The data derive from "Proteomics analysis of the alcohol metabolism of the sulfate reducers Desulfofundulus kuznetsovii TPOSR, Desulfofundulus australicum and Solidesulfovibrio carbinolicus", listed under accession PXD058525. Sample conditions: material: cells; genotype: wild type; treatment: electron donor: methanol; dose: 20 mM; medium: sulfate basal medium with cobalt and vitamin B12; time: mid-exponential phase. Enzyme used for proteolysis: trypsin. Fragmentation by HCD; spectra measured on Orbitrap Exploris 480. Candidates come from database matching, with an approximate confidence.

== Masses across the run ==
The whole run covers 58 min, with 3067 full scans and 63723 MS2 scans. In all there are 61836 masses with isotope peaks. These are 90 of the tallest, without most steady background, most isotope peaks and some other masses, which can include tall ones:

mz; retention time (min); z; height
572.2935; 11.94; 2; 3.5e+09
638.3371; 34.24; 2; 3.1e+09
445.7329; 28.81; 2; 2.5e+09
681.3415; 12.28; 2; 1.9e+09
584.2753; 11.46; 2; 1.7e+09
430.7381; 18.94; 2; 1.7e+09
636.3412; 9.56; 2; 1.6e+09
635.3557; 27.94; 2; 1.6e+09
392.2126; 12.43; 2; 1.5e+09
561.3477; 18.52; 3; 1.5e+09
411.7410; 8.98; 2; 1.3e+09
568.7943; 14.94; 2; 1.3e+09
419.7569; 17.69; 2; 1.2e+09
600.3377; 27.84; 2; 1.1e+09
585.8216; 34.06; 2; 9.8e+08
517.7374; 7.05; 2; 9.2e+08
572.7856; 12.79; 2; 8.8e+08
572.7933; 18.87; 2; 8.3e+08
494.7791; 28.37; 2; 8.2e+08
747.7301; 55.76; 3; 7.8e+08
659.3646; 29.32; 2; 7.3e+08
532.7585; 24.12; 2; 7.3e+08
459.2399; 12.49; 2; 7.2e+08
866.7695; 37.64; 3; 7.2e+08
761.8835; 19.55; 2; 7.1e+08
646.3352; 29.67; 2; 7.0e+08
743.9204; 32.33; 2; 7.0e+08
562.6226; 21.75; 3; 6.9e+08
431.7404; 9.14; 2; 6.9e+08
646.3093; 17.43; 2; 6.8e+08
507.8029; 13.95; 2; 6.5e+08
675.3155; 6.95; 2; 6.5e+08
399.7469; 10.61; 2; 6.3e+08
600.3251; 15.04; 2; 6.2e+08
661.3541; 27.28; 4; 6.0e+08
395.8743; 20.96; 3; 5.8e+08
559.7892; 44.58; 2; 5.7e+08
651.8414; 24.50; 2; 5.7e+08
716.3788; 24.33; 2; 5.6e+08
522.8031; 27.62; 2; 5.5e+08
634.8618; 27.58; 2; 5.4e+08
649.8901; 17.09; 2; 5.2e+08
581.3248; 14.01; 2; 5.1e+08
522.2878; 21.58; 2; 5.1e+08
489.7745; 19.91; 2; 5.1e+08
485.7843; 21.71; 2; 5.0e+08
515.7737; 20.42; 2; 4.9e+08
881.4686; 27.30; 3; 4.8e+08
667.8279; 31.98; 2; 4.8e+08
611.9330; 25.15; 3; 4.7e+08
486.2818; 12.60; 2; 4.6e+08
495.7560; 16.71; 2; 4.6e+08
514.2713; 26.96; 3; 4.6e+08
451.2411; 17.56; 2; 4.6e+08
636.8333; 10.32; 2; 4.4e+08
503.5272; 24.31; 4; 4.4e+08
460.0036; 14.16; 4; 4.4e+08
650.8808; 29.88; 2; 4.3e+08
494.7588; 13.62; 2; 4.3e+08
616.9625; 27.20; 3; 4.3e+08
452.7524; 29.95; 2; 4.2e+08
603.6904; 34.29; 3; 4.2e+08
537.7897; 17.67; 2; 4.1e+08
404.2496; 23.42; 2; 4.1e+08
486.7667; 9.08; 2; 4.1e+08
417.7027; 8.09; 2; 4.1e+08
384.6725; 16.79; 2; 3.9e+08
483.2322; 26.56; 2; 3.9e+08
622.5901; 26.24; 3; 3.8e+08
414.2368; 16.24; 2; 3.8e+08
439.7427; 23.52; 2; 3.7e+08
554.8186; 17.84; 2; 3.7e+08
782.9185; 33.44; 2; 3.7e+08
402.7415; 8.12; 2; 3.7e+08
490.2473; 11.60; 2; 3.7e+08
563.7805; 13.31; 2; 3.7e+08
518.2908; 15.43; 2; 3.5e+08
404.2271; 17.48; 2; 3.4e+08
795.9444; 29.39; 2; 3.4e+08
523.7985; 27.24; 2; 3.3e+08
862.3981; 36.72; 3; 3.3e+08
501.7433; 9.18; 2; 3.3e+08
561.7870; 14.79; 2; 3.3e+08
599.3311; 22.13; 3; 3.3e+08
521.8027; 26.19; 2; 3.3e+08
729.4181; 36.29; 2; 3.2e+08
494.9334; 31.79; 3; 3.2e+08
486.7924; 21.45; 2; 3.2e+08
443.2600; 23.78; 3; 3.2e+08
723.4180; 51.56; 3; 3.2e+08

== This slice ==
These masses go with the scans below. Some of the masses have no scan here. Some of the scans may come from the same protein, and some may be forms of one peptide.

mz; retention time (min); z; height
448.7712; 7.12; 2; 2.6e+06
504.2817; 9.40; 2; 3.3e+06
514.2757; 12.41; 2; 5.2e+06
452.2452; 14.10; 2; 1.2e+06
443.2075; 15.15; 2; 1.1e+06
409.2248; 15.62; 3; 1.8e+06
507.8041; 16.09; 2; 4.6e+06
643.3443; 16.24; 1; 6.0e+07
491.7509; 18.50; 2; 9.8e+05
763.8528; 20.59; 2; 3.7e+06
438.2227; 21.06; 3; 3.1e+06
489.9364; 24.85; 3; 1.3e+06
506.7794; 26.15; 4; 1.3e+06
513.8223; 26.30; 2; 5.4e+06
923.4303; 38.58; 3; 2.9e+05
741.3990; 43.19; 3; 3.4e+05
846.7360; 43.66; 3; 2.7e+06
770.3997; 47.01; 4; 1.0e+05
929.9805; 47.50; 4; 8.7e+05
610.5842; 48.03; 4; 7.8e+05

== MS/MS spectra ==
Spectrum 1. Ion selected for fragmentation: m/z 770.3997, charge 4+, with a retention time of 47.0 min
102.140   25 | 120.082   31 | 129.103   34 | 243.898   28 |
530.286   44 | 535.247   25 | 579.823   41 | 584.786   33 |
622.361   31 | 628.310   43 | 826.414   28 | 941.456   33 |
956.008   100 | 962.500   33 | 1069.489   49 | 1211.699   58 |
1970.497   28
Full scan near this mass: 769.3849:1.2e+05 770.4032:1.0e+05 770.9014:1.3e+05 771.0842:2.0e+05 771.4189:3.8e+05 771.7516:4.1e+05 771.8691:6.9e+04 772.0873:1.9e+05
Best hit: RPGDTTPTDQVPDSWTLPEMIDILRPK, probability 0.60
Fragment matches:
129.10 → y1-H2O
535.25 → b10++
584.79 → b11++
628.31 → b6
826.41 → b8
956.01 → y16++
1069.49 → b10
1211.70 → y10

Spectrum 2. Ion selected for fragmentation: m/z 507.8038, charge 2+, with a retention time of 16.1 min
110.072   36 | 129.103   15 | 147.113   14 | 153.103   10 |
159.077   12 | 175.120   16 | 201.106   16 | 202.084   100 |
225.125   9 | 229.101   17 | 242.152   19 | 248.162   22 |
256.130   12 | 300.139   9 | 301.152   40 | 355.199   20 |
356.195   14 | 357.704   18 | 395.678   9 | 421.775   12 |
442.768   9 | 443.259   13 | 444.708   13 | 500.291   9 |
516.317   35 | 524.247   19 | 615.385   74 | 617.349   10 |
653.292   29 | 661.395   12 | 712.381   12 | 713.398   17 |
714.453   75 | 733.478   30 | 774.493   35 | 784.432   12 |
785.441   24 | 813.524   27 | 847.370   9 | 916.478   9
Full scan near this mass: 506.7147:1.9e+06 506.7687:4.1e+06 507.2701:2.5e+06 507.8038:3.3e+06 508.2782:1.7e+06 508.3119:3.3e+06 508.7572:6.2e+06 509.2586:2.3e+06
Best hit: SNVVVGQAIK, probability 0.99
Fragment matches:
129.10 → y1-H2O
147.11 → y1
202.08 → b2
301.15 → b3
356.20 → int VGQA
516.32 → y5
615.39 → y6
714.45 → y7
813.52 → y8

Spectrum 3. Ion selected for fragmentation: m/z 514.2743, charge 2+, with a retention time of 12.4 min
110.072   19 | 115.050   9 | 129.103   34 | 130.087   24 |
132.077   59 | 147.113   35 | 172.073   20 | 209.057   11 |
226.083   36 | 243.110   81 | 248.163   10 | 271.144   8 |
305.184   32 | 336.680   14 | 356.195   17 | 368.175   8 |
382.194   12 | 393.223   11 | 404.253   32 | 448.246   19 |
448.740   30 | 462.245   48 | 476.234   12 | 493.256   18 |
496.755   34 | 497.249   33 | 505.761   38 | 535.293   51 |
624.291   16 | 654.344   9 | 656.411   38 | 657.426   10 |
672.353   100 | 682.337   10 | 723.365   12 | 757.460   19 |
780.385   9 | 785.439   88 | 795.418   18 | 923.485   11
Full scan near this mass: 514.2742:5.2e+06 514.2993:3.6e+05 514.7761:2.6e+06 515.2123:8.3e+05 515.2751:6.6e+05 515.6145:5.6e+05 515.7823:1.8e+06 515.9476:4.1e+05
Best hit: NQLHMVGTK, probability 0.99
Fragment matches:
110.07 → Imm-H
129.10 → y1-H2O
130.09 → y1-NH3
147.11 → y1
226.08 → b2-NH3
243.11 → b2
248.16 → y2
305.18 → y3
336.68 → y6++
356.20 → b3
368.18 → int HMV
382.19 → int LHM
393.22 → y7++
404.25 → y4
448.25 → y8-H2O++
448.74 → y8-NH3++
493.26 → b4
505.76 → parent-NH3++
535.29 → y5
624.29 → b5
654.34 → y6-H2O
672.35 → y6
723.37 → b6
780.39 → b7
785.44 → y7

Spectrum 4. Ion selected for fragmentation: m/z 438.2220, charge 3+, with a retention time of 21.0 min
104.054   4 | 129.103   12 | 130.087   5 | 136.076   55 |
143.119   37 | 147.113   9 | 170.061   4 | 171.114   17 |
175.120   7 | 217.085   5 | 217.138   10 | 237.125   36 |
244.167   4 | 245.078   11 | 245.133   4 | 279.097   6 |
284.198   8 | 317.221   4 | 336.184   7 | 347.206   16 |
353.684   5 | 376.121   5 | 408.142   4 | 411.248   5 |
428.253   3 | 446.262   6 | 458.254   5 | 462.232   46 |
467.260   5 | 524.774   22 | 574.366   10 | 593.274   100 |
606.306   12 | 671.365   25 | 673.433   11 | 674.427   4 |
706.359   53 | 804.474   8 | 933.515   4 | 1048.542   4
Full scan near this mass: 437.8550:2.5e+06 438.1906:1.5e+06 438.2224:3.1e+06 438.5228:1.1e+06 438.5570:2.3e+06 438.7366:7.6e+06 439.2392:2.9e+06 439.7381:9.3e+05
Best hit: TYDEMVKEGLK, probability 0.99
Fragment matches:
104.05 → Imm-M
129.10 → y1-H2O
130.09 → y1-NH3
136.08 → Imm-Y
147.11 → y1
237.13 → a2
317.22 → y3
376.12 → int DEM
408.14 → int YDE
428.25 → y4-H2O
446.26 → y4
458.25 → y8-H2O++
467.26 → y8++
524.77 → y9++
574.37 → y5
606.31 → y10++
673.43 → y6
804.47 → y7
933.52 → y8
1048.54 → y9
Probable co-eluting peptide: GLIMDATR, charge 2, m/z 438.74; its peaks: b2 171.11, y1 175.12, b3 284.20, y3 347.21, y4 462.23, y5 593.27, y6 706.36

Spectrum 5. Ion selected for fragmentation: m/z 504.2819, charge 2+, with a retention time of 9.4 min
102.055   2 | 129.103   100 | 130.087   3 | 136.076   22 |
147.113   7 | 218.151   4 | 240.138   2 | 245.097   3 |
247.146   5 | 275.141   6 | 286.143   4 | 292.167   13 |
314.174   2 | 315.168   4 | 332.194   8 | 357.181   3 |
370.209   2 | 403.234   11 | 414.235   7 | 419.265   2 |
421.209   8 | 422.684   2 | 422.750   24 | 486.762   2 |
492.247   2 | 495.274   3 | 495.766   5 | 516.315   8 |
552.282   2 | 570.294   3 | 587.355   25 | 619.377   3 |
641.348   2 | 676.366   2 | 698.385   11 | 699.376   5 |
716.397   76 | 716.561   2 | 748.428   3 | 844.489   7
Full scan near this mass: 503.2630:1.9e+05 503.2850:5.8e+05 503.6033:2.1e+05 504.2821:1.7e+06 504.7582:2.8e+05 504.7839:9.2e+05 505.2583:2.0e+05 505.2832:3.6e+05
Best hit: YKEALANAK, probability 0.99
Fragment matches:
102.06 → Imm-E
129.10 → y1-H2O
130.09 → y1-NH3
136.08 → Imm-Y
147.11 → y1
218.15 → y2
275.14 → b2-NH3
292.17 → b2
314.17 → int EAL
315.17 → y3-NH3
332.19 → y3
370.21 → int ALAN
403.23 → y4
414.24 → y8-NH3++
421.21 → b3
422.75 → y8++
492.25 → b4
495.27 → parent-H2O++
495.77 → parent-NH3++
516.32 → y5
587.36 → y6
676.37 → b6
698.39 → y7-H2O
699.38 → y7-NH3
716.40 → y7
844.49 → y8

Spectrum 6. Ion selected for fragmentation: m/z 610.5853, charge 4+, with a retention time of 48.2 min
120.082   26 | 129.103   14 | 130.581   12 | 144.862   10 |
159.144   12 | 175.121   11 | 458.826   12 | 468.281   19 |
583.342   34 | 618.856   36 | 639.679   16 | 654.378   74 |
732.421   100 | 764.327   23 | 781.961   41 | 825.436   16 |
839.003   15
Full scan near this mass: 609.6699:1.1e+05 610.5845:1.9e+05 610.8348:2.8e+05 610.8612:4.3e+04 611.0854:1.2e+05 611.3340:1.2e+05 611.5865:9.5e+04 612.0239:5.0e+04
Best hit: FSPTMEALVGVAAMVTGRPVHLR, probability 0.90
Fragment matches:
120.08 → Imm-F
175.12 → y1
468.28 → y8++
583.34 → y10++
618.86 → y11++
654.38 → y12++
732.42 → y14++
764.33 → b7
781.96 → y15++

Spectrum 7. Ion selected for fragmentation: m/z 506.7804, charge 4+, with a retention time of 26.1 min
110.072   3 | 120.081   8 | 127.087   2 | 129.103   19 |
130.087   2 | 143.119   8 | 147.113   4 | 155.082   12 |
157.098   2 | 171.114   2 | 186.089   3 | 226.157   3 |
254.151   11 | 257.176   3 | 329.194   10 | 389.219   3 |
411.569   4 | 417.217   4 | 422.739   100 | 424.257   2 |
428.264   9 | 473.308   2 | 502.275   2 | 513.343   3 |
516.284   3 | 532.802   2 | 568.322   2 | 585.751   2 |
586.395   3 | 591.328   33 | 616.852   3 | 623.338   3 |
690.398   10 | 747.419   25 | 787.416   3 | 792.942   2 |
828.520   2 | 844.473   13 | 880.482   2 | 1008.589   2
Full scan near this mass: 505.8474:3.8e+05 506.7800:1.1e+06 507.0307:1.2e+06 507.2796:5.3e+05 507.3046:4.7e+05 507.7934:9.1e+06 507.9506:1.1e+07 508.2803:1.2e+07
Best hit: GVDTAEALKMPGVHSVITAK, probability 0.60
Fragment matches:
110.07 → Imm-H
129.10 → a2
130.09 → y1-NH3
147.11 → y1
157.10 → b2
257.18 → y5-H2O++
502.28 → parent-H2O++++
513.34 → y5-H2O
623.34 → y18+++
1008.59 → y10

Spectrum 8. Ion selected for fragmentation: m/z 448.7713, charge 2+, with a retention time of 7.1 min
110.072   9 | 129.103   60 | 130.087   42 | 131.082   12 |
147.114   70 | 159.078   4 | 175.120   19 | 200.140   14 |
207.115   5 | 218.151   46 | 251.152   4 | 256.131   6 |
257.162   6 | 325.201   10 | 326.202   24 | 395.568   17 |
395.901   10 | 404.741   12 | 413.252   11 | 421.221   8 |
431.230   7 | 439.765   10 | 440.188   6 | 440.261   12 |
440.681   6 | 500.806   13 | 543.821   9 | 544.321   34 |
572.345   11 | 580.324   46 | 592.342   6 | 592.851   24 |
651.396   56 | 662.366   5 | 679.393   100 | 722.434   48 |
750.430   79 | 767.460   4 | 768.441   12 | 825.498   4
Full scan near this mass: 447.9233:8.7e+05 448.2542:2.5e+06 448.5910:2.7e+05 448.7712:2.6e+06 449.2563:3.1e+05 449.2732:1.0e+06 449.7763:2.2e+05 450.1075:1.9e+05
Best hit: APRPTGVAK, probability 0.99
Fragment matches:
129.10 → y1-H2O
130.09 → y1-NH3
131.08 → int TG-CO
147.11 → y1
159.08 → int TG
200.14 → y2-H2O
218.15 → y2
256.13 → int PTG
325.20 → b3
404.74 → y8-NH3++
413.25 → y8++
439.77 → parent-H2O++
440.26 → parent-NH3++
572.35 → y6
580.32 → b6
651.40 → a7
662.37 → b7-NH3
679.39 → b7
722.43 → a8
750.43 → b8
825.50 → y8

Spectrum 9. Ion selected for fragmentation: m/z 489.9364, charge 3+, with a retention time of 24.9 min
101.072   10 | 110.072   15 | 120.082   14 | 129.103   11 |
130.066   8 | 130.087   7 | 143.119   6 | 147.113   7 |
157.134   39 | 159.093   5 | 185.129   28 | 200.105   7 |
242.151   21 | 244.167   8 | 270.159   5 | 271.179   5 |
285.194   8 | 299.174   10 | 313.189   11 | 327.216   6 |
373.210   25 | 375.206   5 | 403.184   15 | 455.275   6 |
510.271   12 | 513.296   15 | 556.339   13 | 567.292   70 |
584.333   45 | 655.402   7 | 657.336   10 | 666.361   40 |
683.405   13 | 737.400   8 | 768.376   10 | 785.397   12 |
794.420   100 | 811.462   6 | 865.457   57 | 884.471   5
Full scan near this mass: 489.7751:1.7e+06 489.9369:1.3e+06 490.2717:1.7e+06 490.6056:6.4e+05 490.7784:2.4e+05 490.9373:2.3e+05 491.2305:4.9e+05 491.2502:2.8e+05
Best hit: RGLWAVQFHPEK, probability 0.99
Fragment matches:
101.07 → Imm-Q
110.07 → Imm-H
120.08 → Imm-F
129.10 → y1-H2O
130.07 → y2-NH3++
130.09 → y1-NH3
147.11 → y1
159.09 → Imm-W
299.17 → int AVQ
327.22 → b3
373.21 → y3
375.21 → int VQF
510.27 → y4
513.30 → b4
556.34 → a5
584.33 → b5
657.34 → y5
683.41 → b6
768.38 → y6-NH3
785.40 → y6
811.46 → b7
884.47 → y7
Probable co-eluting peptide: IAGAVGFSTR, charge 2, m/z 489.78; its peaks: b2 185.13, b3 242.15, b4 313.19, y5 567.29, y6 666.36, y7 737.40, y8 794.42, y9 865.46

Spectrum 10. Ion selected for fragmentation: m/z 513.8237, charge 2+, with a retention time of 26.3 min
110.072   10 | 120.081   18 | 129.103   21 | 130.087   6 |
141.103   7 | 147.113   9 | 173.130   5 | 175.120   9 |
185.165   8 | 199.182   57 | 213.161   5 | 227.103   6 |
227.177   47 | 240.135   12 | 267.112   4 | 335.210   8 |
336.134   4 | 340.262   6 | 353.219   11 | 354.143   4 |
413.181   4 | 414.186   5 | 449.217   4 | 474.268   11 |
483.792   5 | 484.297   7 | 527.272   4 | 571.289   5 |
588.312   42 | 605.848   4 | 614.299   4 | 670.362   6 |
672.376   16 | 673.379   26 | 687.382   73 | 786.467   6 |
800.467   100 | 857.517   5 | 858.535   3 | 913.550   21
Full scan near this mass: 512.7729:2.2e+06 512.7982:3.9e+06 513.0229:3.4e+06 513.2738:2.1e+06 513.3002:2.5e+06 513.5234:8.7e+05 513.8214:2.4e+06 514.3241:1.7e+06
Best hit: ILIVNGIER, probability 0.99
Fragment matches:
175.12 → y1
185.17 → int IV-CO
199.18 → a2
213.16 → int IV
227.18 → b2
340.26 → b3
474.27 → y4
571.29 → y5-NH3
588.31 → y5
687.38 → y6
800.47 → y7
913.55 → y8

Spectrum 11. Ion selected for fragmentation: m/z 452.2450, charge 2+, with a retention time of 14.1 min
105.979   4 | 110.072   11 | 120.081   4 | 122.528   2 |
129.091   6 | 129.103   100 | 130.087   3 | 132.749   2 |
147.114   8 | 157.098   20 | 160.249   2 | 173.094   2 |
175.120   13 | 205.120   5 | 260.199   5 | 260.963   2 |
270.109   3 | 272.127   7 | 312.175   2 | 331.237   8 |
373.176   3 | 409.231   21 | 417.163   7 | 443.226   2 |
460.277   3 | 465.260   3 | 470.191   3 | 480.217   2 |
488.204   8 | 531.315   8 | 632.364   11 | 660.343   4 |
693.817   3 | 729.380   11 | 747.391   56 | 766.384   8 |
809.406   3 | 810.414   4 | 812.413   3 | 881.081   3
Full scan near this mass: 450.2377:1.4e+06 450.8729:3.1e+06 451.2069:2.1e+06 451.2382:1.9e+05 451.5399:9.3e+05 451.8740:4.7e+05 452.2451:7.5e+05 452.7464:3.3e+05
Best hit: GVDTAEALK, probability 0.99
Fragment matches:
129.10 → a2
130.09 → y1-NH3
147.11 → y1
157.10 → b2
173.09 → int TA
260.20 → y2
272.13 → b3
331.24 → y3
373.18 → b4
417.16 → int DTAE
460.28 → y4
531.32 → y5
632.36 → y6
729.38 → y7-H2O
747.39 → y7

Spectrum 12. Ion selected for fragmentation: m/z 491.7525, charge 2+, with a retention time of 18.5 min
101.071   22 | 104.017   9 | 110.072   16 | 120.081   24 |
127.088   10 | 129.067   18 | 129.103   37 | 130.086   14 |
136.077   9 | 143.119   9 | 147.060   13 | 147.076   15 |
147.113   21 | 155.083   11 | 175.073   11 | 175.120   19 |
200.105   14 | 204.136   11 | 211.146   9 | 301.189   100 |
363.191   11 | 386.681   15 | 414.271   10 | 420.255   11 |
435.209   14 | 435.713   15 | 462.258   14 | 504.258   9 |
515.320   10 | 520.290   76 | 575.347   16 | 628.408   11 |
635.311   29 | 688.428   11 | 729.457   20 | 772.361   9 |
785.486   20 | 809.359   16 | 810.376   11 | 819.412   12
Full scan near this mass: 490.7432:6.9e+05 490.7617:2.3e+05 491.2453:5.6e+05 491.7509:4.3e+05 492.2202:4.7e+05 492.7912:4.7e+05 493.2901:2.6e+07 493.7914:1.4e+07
Best hit: IPHMGWNK, probability 0.90
Fragment matches:
110.07 → Imm-H
129.10 → y1-H2O
130.09 → y1-NH3
147.11 → y1
211.15 → b2
386.68 → y6++
435.21 → y7++
435.71 → y7++ 13C
504.26 → y4
772.36 → y6

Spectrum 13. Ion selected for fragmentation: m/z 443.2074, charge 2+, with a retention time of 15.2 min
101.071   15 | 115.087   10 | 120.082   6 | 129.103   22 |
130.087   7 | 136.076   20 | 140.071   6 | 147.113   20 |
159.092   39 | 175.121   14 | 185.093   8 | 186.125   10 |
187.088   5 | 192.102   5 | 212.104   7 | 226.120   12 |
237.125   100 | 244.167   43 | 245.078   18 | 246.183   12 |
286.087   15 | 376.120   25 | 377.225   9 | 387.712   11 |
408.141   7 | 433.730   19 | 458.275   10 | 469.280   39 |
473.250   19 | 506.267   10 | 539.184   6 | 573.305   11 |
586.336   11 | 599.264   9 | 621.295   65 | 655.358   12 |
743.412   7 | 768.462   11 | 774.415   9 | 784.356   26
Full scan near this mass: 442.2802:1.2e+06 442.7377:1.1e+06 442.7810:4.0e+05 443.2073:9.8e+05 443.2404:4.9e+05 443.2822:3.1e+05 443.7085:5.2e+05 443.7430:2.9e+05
Against scan 4, this peptide measures about 427.24 Da lighter. The peaks in common include that scan's y1. Shifted by that mass: scan 4's y6 to 246.18 (y2 here), y7 to 377.23 (y3 here), y8 to 506.27 (y4 here), y9 to 621.30 (y5 here).
Best hit: TYDEMVK, probability 0.99
Fragment matches:
129.10 → y1-H2O
130.09 → y1-NH3
136.08 → Imm-Y
147.11 → y1
237.13 → a2
246.18 → y2
376.12 → int DEM
377.23 → y3
408.14 → int YDE
506.27 → y4
539.18 → int YDEM
621.30 → y5
784.36 → y6

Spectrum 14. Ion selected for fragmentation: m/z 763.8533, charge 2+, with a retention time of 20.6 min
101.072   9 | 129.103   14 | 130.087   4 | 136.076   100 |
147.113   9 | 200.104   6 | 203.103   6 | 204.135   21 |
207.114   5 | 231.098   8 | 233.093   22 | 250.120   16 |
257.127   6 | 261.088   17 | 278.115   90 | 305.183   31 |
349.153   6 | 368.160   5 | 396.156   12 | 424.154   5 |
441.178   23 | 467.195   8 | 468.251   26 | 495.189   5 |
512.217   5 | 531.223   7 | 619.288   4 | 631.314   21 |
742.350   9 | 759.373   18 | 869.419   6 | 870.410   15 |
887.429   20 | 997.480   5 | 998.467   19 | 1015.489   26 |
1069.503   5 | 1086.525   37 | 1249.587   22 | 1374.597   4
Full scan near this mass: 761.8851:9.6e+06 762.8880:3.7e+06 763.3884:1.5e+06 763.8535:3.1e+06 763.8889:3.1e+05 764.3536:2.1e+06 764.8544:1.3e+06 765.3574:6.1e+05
Best hit: YNYAQQQYYTGK, probability 0.99
Fragment matches:
101.07 → Imm-Q
129.10 → y1-H2O
130.09 → y1-NH3
136.08 → Imm-Y
147.11 → y1
200.10 → int AQ
204.14 → y2
250.12 → a2
257.13 → int QQ
261.09 → b2-NH3
278.12 → b2
305.18 → y3
349.15 → int NYA
424.15 → b3-NH3
441.18 → b3
468.25 → y4
495.19 → b4-NH3
512.22 → b4
631.31 → y5
742.35 → y6-NH3
759.37 → y6
869.42 → y7-H2O
870.41 → y7-NH3
887.43 → y7
997.48 → y8-H2O
998.47 → y8-NH3
1015.49 → y8
1069.50 → y9-NH3
1086.53 → y9
1249.59 → y10

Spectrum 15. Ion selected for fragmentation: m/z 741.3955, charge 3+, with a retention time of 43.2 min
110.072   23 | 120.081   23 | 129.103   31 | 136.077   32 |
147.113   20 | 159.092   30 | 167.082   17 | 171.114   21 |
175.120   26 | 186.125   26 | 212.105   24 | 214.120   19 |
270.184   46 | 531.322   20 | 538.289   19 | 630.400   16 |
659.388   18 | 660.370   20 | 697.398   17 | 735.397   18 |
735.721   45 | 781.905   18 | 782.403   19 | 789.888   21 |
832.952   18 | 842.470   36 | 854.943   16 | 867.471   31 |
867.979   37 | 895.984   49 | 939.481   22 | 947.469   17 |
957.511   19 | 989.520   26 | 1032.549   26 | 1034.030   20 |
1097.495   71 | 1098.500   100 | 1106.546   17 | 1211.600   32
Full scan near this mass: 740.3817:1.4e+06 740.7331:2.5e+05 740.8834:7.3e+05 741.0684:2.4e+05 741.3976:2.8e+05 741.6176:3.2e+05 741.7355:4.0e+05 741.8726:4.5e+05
Best hit: unknown

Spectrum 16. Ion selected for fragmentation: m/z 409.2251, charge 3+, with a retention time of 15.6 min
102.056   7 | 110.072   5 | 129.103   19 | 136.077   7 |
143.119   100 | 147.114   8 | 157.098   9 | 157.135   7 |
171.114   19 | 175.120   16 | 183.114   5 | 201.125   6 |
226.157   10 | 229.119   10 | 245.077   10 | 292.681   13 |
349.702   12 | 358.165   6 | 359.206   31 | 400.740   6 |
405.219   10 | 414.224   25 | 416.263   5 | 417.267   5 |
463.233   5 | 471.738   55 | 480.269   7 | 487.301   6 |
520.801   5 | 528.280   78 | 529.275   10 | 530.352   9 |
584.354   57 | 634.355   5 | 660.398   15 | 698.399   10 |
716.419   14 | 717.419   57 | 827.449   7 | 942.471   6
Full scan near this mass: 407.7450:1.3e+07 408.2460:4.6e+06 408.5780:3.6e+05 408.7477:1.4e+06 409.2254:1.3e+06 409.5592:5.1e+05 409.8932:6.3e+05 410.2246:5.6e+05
Best hit: GLLDENPKPSR, probability 0.99
Fragment matches:
102.06 → Imm-E
143.12 → a2
171.11 → b2
175.12 → y1
201.13 → int LD-CO
226.16 → int PK
229.12 → int LD
245.08 → int DE
292.68 → y5++
349.70 → y6++
358.17 → int LDE
359.21 → y3
405.22 → y7-H2O++
414.22 → y7++
471.74 → y8++
487.30 → y4
528.28 → y9++
584.35 → y5
698.40 → y6
827.45 → y7
942.47 → y8

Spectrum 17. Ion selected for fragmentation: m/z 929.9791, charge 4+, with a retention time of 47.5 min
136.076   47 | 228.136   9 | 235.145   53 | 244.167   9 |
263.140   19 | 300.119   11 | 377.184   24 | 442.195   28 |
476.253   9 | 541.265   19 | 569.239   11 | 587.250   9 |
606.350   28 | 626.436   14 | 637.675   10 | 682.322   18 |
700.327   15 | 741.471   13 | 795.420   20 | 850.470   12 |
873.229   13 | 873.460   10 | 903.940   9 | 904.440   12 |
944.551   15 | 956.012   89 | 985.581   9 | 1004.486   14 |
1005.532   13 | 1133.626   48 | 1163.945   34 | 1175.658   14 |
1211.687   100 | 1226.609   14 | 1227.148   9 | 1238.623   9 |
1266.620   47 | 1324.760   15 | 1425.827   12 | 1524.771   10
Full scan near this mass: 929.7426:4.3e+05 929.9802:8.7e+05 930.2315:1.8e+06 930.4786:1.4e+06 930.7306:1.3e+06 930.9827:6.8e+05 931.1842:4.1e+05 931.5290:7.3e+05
Best hit: YVNVYRPGDTTPTDQVPDSWTLPEMIDILRPK, probability 0.90
Fragment matches:
136.08 → Imm-Y
228.14 → int QV
235.15 → a2
244.17 → y2
263.14 → b2
300.12 → int PDS
377.18 → b3
442.20 → int PTDQ
476.25 → b4
541.27 → int PTDQV
587.25 → int PDSWT
606.35 → y10++
626.44 → y5
637.68 → y16+++
741.47 → y6
795.42 → b6
903.94 → b16++
904.44 → b16++ 13C
956.01 → y16++
985.58 → y8
1005.53 → y17++
1211.69 → y10
1238.62 → a11
1266.62 → b11
1324.76 → y11
1425.83 → y12

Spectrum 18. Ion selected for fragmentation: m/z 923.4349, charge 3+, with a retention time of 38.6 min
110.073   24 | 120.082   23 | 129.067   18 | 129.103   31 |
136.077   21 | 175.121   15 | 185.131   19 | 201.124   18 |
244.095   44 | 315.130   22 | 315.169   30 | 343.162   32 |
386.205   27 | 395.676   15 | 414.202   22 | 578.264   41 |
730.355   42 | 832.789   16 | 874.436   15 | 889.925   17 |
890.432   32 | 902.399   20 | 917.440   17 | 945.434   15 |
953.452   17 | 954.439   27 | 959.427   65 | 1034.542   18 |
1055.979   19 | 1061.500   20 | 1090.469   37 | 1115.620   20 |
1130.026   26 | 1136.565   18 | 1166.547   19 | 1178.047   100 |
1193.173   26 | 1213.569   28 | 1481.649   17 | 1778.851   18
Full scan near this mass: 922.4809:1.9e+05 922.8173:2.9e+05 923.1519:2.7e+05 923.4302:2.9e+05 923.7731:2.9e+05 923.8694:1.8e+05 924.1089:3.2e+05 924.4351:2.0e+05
Best hit: GADVAPFFADPAKYEVMGGDYYTQR, probability 0.90
Fragment matches:
120.08 → Imm-F
129.07 → b2
136.08 → Imm-Y
175.12 → y1
244.10 → b3
315.17 → a4
343.16 → b4
386.21 → a5
414.20 → b5
578.26 → int PFFAD
730.36 → y5
902.40 → y7
917.44 → parent-H2O+++
953.45 → b19-H2O++
959.43 → y8
1055.98 → y18++
1090.47 → y9
1178.05 → y20++
1213.57 → y21++
1481.65 → y12

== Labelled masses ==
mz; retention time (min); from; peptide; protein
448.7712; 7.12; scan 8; APRPTGVAK; Aldehyde oxidoreductase (A0A4P6HNU9)
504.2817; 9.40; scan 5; YKEALANAK; Aldehyde oxidoreductase (A0A4P6HNU9)
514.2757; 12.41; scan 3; NQLHMVGTK; Aldehyde oxidoreductase (A0A4P6HNU9)
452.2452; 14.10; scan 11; GVDTAEALK; Aldehyde oxidoreductase (A0A4P6HNU9)
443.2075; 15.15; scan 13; TYDEMVK; Aldehyde oxidoreductase (A0A4P6HNU9)
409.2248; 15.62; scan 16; GLLDENPKPSR; Aldehyde oxidoreductase (A0A4P6HNU9)
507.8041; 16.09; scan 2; SNVVVGQAIK; Aldehyde oxidoreductase (A0A4P6HNU9)
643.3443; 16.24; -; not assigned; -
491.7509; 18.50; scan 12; IPHMGWNK; hisH
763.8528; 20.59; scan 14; YNYAQQQYYTGK; Aldehyde oxidoreductase (A0A4P6HNU9)
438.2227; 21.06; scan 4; TYDEMVKEGLK; Aldehyde oxidoreductase (A0A4P6HNU9)
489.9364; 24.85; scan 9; RGLWAVQFHPEK; hisH
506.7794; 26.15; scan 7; GVDTAEALKMPGVHSVITAK (uncertain); Aldehyde oxidoreductase (A0A4P6HNU9), if the peptide is right
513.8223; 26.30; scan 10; ILIVNGIER; Aldehyde oxidoreductase (A0A4P6HNU9)
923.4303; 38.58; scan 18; GADVAPFFADPAKYEVMGGDYYTQR; Aldehyde oxidoreductase (A0A4P6HNU9)
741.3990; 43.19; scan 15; not assigned; -
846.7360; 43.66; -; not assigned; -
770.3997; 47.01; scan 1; RPGDTTPTDQVPDSWTLPEMIDILRPK (uncertain); Aldehyde oxidoreductase (A0A4P6HNU9), if the peptide is right
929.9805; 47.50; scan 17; YVNVYRPGDTTPTDQVPDSWTLPEMIDILRPK; Aldehyde oxidoreductase (A0A4P6HNU9)
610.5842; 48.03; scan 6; FSPTMEALVGVAAMVTGRPVHLR; Aldehyde oxidoreductase (A0A4P6HNU9)

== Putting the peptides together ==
- Scans 2, 3, 4, 5, 6, 8, 10, 11, 13, 14, 16, 17 and 18: 13 peptides of Aldehyde oxidoreductase (C3Y92_17455, A0A4P6HNU9, Solidesulfovibrio carbinolicus). These scans cover residues 5-13, 29-37, 113-123, 179-187, 223-231, 339-363, 426-460, 566-606, 702-711 and 730-740 of its 910 residues. Scans 1 and 7 may belong here too.
- Scans 9 and 12: 2 peptides of Imidazole glycerol phosphate synthase subunit HisH (hisH, A0A4P6HKS2, Solidesulfovibrio carbinolicus). These scans cover residues 121-128 and 179-190 of its 209 residues.